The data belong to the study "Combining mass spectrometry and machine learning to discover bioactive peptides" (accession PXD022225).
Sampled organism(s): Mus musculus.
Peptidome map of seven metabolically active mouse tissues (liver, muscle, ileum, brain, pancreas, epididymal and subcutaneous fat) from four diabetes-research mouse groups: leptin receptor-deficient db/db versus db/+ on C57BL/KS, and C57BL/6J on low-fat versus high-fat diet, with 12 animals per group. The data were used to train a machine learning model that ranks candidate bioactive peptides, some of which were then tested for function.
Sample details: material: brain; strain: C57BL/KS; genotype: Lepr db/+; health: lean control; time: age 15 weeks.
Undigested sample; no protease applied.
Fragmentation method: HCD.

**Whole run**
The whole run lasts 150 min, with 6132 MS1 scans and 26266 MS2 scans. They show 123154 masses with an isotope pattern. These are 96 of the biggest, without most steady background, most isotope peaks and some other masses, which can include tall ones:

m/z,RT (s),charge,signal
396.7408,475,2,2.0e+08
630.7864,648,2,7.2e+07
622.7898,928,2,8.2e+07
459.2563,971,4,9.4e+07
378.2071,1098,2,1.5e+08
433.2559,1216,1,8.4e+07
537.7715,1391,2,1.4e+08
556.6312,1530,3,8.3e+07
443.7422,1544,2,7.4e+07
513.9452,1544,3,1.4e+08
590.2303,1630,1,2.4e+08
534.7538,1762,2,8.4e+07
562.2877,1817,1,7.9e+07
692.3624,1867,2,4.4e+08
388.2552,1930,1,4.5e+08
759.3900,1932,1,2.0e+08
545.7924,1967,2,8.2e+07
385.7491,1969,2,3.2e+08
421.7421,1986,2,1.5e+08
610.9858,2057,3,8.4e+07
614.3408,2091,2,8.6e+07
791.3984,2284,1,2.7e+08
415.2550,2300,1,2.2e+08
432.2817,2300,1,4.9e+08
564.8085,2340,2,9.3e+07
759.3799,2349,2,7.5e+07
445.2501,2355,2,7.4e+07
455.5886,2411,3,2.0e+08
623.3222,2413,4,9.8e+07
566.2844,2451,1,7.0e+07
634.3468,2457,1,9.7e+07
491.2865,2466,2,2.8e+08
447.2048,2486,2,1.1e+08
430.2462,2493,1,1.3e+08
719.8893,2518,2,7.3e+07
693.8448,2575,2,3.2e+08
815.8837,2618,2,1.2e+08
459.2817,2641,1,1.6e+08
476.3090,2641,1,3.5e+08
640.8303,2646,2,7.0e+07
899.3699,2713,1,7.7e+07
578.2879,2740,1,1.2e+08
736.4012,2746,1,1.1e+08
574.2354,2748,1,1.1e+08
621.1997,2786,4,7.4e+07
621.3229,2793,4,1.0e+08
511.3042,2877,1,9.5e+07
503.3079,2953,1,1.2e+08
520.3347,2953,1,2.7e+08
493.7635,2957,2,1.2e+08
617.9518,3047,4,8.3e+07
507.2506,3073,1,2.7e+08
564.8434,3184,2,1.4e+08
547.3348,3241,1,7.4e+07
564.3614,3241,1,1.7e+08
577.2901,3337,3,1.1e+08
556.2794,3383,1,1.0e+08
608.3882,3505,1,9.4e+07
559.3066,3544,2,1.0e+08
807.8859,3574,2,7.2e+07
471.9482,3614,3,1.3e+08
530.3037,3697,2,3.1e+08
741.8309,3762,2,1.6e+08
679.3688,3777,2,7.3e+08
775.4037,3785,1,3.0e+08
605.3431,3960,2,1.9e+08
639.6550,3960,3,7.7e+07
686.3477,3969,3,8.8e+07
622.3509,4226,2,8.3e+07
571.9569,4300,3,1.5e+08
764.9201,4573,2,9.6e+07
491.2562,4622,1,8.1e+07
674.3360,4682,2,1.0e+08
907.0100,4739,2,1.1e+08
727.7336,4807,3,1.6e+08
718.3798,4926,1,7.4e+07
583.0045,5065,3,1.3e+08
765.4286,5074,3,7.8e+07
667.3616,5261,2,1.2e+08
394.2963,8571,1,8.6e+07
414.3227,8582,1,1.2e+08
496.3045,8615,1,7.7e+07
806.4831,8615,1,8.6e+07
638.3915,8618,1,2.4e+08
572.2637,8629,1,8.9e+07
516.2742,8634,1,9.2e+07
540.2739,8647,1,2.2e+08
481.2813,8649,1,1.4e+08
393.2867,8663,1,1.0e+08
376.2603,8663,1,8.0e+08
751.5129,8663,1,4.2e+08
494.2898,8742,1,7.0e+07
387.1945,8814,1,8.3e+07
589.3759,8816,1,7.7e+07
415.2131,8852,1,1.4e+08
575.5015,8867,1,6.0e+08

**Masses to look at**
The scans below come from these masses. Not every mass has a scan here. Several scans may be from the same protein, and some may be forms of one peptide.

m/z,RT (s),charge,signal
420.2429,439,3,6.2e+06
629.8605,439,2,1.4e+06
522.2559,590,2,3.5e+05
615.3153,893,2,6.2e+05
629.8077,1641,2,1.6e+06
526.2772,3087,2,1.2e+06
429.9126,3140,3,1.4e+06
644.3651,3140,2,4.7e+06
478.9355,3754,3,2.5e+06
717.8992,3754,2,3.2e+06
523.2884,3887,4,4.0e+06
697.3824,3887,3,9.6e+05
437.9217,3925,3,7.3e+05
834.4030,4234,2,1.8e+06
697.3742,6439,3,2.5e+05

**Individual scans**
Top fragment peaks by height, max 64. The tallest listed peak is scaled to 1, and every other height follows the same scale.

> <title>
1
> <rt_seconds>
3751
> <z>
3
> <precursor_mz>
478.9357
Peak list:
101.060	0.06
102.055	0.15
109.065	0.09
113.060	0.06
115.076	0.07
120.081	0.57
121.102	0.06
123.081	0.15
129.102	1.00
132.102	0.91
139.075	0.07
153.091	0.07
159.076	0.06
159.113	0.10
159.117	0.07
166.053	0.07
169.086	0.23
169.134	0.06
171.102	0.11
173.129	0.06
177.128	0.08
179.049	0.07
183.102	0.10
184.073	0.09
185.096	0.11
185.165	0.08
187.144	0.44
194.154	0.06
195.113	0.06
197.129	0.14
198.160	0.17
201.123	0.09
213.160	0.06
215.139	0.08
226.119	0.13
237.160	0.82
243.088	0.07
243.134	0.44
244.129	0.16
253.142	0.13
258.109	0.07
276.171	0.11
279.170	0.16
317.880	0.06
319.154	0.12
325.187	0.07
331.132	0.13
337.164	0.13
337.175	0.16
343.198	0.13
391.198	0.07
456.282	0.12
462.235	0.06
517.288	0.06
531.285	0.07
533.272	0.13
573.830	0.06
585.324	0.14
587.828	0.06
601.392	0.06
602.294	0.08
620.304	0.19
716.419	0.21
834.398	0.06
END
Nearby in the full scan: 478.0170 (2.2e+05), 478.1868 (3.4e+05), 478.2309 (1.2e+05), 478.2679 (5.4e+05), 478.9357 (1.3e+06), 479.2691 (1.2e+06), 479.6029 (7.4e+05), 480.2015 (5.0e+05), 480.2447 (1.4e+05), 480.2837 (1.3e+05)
Top candidate: FKDAASVDKVLEL
ID confidence: 99%
Fragment annotation:
  132.102 y1
  601.392 y5
  716.419 y6
  276.171 b2
  391.198 b3
  462.235 b4
  533.272 b5
  620.304 b6
  834.398 b8
  531.285 b10(2+)
  587.828 b11(2+)
  243.134 y2-18
  602.294 b6-18
  258.109 internal DAA
  343.198 internal VDK
  456.282 internal DKVL
  102.055 immonium E
  120.081 immonium F

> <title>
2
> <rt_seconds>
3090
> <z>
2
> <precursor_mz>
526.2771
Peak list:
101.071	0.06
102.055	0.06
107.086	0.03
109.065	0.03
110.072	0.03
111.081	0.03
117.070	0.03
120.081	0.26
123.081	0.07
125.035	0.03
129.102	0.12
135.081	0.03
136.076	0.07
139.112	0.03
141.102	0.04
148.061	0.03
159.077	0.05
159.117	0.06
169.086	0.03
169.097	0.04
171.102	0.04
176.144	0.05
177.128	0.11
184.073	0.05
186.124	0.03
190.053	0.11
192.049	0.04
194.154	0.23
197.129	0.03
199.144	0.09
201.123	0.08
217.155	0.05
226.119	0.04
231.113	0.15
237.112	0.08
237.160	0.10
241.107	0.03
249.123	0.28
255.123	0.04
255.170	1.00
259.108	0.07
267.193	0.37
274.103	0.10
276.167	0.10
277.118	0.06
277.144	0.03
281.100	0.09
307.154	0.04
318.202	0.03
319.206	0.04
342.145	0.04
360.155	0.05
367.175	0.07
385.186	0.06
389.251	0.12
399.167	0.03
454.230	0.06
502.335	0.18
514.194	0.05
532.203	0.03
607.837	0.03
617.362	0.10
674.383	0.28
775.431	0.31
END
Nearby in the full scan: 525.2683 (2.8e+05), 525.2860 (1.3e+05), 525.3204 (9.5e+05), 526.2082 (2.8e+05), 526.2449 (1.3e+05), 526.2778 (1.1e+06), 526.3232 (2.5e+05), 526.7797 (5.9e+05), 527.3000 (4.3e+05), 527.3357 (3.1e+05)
Top candidate: EFTGDILRT
ID confidence: 99%
Fragment annotation:
  276.167 y2
  389.251 y3
  502.335 y4
  617.362 y5
  674.383 y6
  775.431 y7
  277.118 b2
  259.108 b2-18
  360.155 b3-18
  532.203 b5-18
  102.055 a1
  249.123 a2
  274.103 internal TGD
  120.081 immonium F

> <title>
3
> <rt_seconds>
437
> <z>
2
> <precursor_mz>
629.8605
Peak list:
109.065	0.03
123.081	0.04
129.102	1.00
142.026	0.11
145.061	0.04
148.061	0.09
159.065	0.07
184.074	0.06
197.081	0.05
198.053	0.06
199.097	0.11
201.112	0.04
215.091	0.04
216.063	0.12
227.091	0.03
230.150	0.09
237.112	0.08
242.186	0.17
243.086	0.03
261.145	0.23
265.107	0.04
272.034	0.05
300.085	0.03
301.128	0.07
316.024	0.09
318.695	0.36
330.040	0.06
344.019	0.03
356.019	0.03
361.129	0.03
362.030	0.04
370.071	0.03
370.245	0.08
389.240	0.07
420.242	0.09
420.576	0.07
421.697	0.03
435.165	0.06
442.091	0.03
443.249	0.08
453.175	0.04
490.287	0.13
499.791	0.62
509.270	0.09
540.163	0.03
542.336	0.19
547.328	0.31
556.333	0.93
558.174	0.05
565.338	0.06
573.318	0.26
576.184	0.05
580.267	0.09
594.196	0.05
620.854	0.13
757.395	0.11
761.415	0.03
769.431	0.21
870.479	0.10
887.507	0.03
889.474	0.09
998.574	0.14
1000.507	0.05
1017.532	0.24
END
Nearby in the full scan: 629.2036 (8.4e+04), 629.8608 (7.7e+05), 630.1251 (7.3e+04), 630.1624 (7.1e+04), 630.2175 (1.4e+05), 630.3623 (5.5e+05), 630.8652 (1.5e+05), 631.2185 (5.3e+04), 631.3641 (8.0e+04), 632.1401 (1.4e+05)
Top candidate: IKQQRDTKLE
ID confidence: 99%
Fragment annotation:
  148.061 y1
  261.145 y2
  389.240 y3
  490.287 y4
  761.415 y6
  889.474 y7
  1017.532 y8
  509.270 y8(2+)
  573.318 y9(2+)
  242.186 b2
  370.245 b3
  769.431 b6
  870.479 b7
  998.574 b8
  499.791 b8(2+)
  556.333 b9(2+)
  1000.507 y8-17
  547.328 b9-18(2+)
  620.854 parent-18(2+)
  230.150 internal TK

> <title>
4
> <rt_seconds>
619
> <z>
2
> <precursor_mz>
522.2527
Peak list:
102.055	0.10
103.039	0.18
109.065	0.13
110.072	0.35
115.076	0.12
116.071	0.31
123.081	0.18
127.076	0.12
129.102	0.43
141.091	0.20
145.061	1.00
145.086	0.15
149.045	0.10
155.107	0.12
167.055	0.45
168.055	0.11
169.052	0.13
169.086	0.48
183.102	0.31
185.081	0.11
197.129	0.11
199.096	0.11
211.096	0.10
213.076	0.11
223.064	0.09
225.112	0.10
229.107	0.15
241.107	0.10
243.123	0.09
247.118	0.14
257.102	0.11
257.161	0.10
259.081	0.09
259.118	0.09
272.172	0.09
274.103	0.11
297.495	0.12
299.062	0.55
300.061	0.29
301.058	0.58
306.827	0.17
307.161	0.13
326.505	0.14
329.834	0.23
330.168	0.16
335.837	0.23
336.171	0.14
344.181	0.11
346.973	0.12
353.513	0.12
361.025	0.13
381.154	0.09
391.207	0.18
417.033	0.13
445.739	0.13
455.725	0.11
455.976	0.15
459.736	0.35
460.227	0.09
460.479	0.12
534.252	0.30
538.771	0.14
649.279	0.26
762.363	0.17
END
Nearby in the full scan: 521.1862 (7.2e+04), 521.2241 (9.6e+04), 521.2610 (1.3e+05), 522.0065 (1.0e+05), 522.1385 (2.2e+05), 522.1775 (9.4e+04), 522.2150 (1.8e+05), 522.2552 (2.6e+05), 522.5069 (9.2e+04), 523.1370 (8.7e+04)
Top candidate: not identified

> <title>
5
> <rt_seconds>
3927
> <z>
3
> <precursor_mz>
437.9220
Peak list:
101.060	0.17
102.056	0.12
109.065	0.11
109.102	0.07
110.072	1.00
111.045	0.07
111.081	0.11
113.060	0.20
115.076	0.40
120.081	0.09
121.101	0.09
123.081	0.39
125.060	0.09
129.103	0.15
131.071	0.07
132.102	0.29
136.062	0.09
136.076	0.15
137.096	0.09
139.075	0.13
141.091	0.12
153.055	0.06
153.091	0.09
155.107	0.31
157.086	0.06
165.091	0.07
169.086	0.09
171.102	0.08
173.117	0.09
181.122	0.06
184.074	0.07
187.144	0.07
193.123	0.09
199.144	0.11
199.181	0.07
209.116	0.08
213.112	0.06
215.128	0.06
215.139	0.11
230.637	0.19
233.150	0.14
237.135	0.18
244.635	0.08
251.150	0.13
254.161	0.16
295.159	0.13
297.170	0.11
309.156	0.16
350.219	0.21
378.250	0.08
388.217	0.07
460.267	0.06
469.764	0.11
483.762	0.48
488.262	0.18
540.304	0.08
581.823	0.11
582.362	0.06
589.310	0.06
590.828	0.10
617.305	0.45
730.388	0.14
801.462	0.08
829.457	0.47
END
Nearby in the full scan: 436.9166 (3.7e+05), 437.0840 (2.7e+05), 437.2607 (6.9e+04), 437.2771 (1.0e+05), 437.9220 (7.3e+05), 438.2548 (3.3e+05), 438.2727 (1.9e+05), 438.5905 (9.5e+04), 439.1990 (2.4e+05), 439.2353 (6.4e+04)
Top candidate: PRYAEIVHLTL
ID confidence: 99%
Fragment annotation:
  132.102 y1
  233.150 y2
  582.362 y5
  254.161 b2
  209.116 b3(2+)
  488.262 b4
  244.635 b4(2+)
  617.305 b5
  309.156 b5(2+)
  730.388 b6
  829.457 b7
  483.762 b8(2+)
  540.304 b9(2+)
  590.828 b10(2+)
  215.139 y2-18
  237.135 b2-17
  581.823 b10-18(2+)
  460.267 a4
  589.310 a5
  801.462 a7
  251.150 internal HL
  350.219 internal IVH
  102.056 immonium E
  110.072 immonium H
  136.076 immonium Y

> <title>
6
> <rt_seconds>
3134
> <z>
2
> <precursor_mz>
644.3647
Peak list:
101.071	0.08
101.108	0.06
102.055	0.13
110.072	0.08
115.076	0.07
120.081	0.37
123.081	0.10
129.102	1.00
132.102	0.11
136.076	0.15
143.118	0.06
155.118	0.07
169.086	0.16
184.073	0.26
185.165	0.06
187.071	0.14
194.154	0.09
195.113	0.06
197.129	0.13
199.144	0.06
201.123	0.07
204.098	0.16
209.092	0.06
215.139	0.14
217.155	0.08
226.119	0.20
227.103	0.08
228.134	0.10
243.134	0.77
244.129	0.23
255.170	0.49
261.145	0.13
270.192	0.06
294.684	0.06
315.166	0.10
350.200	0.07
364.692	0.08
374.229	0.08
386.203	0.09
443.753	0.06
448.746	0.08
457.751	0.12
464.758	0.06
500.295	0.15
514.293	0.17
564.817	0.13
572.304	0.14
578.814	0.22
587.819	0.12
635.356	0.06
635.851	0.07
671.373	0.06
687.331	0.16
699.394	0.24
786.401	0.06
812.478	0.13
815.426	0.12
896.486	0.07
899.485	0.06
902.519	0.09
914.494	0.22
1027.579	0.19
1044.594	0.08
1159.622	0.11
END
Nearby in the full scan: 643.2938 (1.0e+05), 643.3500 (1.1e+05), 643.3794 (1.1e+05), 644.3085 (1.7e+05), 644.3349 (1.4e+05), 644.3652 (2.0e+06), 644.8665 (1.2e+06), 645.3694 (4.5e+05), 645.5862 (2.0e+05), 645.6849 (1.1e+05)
Relative to scan 1, this peptide measures about 147.07 Da lighter. Shared peaks include that scan's y1. Shifted by that mass, divided by the ion's charge: that scan's b3 to 244.129 (b2 here), b4 to 315.166 (b3 here), b5 to 386.203 (b4 here), b8 to 687.331 (b7 here), b10(2+) to 457.751 (b9(2+) here).
Top candidate: KDAASVDKVLEL
ID confidence: 99%
Fragment annotation:
  132.102 y1
  261.145 y2
  374.229 y3
  902.519 y8
  1044.594 y10
  1159.622 y11
  244.129 b2
  315.166 b3
  386.203 b4
  572.304 b6
  687.331 b7
  815.426 b8
  914.494 b9
  457.751 b9(2+)
  1027.579 b10
  514.293 b10(2+)
  578.814 b11(2+)
  243.134 y2-18
  699.394 y6-17
  350.200 y6-17(2+)
  226.119 b2-18
  227.103 b2-17
  896.486 b9-18
  448.746 b9-18(2+)
  101.108 a1
  635.356 parent-18(2+)
  635.851 parent-17(2+)
  187.071 internal DA
  102.055 immonium E

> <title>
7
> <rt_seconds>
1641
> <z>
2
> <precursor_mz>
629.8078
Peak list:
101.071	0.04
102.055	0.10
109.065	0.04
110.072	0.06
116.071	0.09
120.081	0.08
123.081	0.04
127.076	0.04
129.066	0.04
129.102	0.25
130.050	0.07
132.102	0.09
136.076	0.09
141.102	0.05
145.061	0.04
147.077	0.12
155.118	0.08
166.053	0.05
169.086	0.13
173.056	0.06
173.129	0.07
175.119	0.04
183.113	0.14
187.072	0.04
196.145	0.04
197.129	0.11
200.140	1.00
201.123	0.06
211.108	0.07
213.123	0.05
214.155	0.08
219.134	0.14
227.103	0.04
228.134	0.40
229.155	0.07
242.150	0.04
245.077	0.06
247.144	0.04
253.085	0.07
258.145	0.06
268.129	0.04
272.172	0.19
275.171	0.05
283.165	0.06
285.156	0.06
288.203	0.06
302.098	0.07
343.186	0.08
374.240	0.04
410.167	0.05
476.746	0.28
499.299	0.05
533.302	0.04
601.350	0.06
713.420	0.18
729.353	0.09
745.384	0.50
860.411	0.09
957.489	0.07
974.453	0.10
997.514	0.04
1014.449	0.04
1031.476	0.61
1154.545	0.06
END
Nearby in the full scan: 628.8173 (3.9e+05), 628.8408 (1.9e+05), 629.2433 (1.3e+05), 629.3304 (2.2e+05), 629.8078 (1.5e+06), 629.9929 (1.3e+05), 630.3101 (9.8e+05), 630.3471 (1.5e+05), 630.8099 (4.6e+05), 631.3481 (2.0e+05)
Top candidate: NLGNDPDRGTSI
ID confidence: 99%
Fragment annotation:
  132.102 y1
  219.134 y2
  533.302 y5
  745.384 y7
  860.411 y8
  974.453 y9
  1031.476 y10
  228.134 b2
  285.156 b3
  201.123 y2-18
  1014.449 y10-17
  211.108 b2-17
  268.129 b3-17
  200.140 a2

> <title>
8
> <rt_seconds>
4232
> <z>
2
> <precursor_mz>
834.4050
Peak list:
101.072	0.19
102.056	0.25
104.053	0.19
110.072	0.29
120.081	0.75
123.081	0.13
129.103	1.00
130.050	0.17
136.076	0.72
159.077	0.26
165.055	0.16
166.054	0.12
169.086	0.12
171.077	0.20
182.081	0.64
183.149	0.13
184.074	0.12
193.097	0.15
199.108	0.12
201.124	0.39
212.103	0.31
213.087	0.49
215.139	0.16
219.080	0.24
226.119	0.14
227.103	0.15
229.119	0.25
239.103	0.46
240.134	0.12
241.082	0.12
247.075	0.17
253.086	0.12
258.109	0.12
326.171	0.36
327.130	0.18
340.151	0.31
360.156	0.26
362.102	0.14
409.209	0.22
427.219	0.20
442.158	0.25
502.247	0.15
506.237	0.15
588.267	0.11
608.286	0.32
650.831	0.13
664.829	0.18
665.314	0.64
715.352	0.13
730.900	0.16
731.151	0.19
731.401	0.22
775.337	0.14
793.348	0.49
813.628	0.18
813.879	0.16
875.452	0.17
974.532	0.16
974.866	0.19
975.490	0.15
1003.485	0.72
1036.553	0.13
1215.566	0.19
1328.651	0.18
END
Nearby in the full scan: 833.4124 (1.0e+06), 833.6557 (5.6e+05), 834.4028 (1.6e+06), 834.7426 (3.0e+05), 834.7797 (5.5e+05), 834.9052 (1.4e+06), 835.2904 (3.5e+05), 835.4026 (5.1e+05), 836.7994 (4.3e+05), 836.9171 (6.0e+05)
Top candidate: PNDDITHPIPDLTGY
ID confidence: 99%
Fragment annotation:
  182.081 y1
  239.103 y2
  340.151 y3
  665.314 y6
  875.452 y8
  212.103 b2
  327.130 b3
  442.158 b4
  793.348 b7
  1003.485 b9
  502.247 b9(2+)
  1215.566 b11
  608.286 b11(2+)
  1328.651 b12
  664.829 b12(2+)
  715.352 b13(2+)
  775.337 b7-18
  975.490 a9
  159.077 internal TG
  201.124 internal DI-28
  213.087 internal PD
  215.139 internal IT
  229.119 internal DI
  326.171 internal IPD
  427.219 internal PDLT
  110.072 immonium H
  136.076 immonium Y

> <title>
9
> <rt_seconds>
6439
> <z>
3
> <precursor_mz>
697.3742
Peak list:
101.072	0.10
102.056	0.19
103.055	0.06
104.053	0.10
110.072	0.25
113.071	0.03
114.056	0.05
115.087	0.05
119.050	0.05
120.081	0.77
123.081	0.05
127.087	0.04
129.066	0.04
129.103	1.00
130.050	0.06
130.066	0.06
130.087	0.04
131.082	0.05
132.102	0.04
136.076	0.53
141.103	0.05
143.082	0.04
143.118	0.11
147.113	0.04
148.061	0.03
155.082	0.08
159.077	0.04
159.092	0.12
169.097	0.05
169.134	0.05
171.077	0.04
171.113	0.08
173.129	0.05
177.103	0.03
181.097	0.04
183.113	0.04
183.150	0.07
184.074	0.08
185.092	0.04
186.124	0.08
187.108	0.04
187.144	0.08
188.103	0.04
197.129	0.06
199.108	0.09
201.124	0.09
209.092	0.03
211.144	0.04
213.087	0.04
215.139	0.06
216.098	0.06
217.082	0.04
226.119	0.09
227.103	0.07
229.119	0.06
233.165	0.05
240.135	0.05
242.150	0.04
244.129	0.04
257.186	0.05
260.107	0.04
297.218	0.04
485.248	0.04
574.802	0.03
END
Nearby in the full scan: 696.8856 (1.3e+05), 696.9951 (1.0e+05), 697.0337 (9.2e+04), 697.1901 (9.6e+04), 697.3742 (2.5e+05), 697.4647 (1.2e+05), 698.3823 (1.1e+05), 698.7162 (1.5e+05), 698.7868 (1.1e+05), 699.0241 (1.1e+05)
Top candidate: no reliable match

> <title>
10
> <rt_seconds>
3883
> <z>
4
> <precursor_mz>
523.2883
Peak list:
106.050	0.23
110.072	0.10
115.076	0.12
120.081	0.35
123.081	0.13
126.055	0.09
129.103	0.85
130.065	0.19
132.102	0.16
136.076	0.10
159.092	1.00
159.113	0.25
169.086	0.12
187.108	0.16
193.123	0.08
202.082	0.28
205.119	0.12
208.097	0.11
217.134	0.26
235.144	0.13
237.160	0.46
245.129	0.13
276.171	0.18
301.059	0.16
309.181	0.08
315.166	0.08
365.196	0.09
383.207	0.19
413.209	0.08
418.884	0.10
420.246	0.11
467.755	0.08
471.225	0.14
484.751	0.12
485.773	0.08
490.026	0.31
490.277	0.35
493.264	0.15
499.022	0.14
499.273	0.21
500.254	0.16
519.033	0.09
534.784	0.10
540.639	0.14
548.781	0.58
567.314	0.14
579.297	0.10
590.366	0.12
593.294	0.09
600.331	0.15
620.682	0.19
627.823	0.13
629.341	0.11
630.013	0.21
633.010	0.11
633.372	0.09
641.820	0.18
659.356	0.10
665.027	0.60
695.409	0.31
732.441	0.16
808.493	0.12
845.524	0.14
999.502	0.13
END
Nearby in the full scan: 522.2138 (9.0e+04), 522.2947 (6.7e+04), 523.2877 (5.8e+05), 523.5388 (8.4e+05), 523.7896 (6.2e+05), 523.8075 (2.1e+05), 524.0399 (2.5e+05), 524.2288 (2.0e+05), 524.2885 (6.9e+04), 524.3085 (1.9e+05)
Top candidate: PPFEVRGANQWIKFKSVS
ID confidence: 99%
Fragment annotation:
  106.050 y1
  205.119 y2
  420.246 y4
  567.314 y5
  695.409 y6
  808.493 y7
  540.639 y14(3+)
  665.027 y17(3+)
  499.022 y17(4+)
  471.225 b4
  484.751 b9(2+)
  548.781 b10(2+)
  641.820 b11(2+)
  600.331 b15(3+)
  629.341 b16(3+)
  187.108 y2-18
  383.207 b7-18(2+)
  519.033 parent-17(4+)
  120.081 immonium F
  159.092 immonium W
  499.273 y17(4+) iso1

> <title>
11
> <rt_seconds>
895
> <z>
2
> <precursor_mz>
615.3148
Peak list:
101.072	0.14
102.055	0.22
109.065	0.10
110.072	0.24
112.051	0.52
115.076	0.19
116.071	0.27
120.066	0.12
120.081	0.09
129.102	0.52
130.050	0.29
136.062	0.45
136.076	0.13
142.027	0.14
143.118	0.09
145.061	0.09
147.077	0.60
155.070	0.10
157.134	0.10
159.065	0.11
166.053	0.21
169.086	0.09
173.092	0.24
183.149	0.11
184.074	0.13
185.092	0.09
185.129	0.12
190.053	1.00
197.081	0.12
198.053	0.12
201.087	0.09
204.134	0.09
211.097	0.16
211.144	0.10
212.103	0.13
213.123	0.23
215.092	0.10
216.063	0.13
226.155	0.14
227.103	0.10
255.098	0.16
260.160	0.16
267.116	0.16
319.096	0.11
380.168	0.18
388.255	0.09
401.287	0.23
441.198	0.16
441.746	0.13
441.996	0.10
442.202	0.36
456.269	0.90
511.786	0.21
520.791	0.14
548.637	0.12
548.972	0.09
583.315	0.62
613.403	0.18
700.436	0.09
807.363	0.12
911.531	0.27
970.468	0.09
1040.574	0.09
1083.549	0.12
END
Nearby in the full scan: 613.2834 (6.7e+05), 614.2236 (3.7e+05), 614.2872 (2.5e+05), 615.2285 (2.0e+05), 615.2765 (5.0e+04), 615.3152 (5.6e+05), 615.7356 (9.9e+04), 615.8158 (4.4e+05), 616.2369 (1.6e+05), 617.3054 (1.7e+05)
Top candidate: [Acetyl]-M[Oxidation]EPNSPKKIQ
ID confidence: 99%
Fragment annotation:
  147.077 y1
  260.160 y2
  388.255 y3
  613.403 y5
  700.436 y6
  911.531 y8
  456.269 y8(2+)
  1040.574 y9
  520.791 y9(2+)
  190.053 b1
  319.096 b2
  970.468 b8
  1083.549 b9
  130.050 y1-17
  511.786 y9-18(2+)
  255.098 b2-64
  583.315 parent-64(2+)
  101.072 immonium Q
  102.055 immonium E

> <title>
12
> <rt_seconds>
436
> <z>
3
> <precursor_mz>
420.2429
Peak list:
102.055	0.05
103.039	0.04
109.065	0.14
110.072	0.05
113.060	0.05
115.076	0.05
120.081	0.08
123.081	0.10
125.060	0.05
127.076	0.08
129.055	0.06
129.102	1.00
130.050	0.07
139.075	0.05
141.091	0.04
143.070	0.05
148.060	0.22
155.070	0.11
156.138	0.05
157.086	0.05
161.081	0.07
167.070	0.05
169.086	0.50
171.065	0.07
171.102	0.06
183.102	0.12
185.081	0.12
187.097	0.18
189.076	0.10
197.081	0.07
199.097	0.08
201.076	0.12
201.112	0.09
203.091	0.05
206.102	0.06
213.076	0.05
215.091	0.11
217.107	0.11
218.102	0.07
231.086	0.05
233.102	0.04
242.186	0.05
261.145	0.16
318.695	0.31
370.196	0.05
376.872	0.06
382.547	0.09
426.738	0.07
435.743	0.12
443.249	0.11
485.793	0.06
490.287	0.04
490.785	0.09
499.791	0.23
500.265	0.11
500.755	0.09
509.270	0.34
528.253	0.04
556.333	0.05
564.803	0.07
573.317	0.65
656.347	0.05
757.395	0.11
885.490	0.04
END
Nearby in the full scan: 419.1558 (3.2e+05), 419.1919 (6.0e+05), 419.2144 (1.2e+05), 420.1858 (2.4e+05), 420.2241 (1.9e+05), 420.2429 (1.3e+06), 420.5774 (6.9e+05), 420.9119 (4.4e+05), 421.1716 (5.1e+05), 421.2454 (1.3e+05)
The same neutral mass as scan 3, at another charge and at about the same time. Recurring here: that scan's b2, b8(2+), b9(2+), y1, y2, y4, y8(2+) and y9(2+).
Top candidate: IKQQRDTKLE
ID confidence: 99%
Fragment annotation:
  148.060 y1
  261.145 y2
  490.287 y4
  509.270 y8(2+)
  573.317 y9(2+)
  382.547 y9(3+)
  242.186 b2
  435.743 b7(2+)
  499.791 b8(2+)
  556.333 b9(2+)
  130.050 y1-18
  500.265 y8-18(2+)
  500.755 y8-17(2+)
  564.803 y9-17(2+)
  426.738 b7-18(2+)
  490.785 b8-18(2+)
  528.253 internal QQRD
  102.055 immonium E

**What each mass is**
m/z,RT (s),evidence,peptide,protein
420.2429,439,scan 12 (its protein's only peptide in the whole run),IKQQRDTKLE,Gpi (rests on one peptide)
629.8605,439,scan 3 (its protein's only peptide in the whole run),IKQQRDTKLE,Gpi (rests on one peptide)
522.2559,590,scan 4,not assigned,-
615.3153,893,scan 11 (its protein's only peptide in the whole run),[Acetyl]-M[Oxidation]EPNSPKKIQ,Ppp1r1c (rests on one peptide)
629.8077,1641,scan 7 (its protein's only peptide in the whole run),NLGNDPDRGTSI,Grid2 (rests on one peptide)
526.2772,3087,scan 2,EFTGDILRT,Atp6v1b2 (or a close relative)
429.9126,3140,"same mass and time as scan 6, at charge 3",KDAASVDKVLEL,Hnrnpdl
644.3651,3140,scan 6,KDAASVDKVLEL,Hnrnpdl
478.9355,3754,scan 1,FKDAASVDKVLEL,Hnrnpdl
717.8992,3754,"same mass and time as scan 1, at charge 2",FKDAASVDKVLEL,Hnrnpdl
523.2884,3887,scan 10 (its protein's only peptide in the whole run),PPFEVRGANQWIKFKSVS,Pdha1 (rests on one peptide)
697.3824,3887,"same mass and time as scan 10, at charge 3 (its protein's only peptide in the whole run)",PPFEVRGANQWIKFKSVS,Pdha1 (rests on one peptide)
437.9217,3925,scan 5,PRYAEIVHLTL,Atp6v1b2
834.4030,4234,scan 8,PNDDITHPIPDLTGY,Atp6v1b2
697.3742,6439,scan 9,not assigned,-

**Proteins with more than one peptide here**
- Scans 1 and 6: 2 peptides of Heterogeneous nuclear ribonucleoprotein D-like (Hnrnpdl, Q9Z130). These scans cover residues 77-89 of its 301 residues.
- Scans 2, 5 and 8: 3 peptides of V-type proton ATPase subunit B, brain isoform (Atp6v1b2, P62814). These scans cover residues 66-76, 113-121 and 357-371 of its 511 residues. 1 of the peptides could also come from a close relative.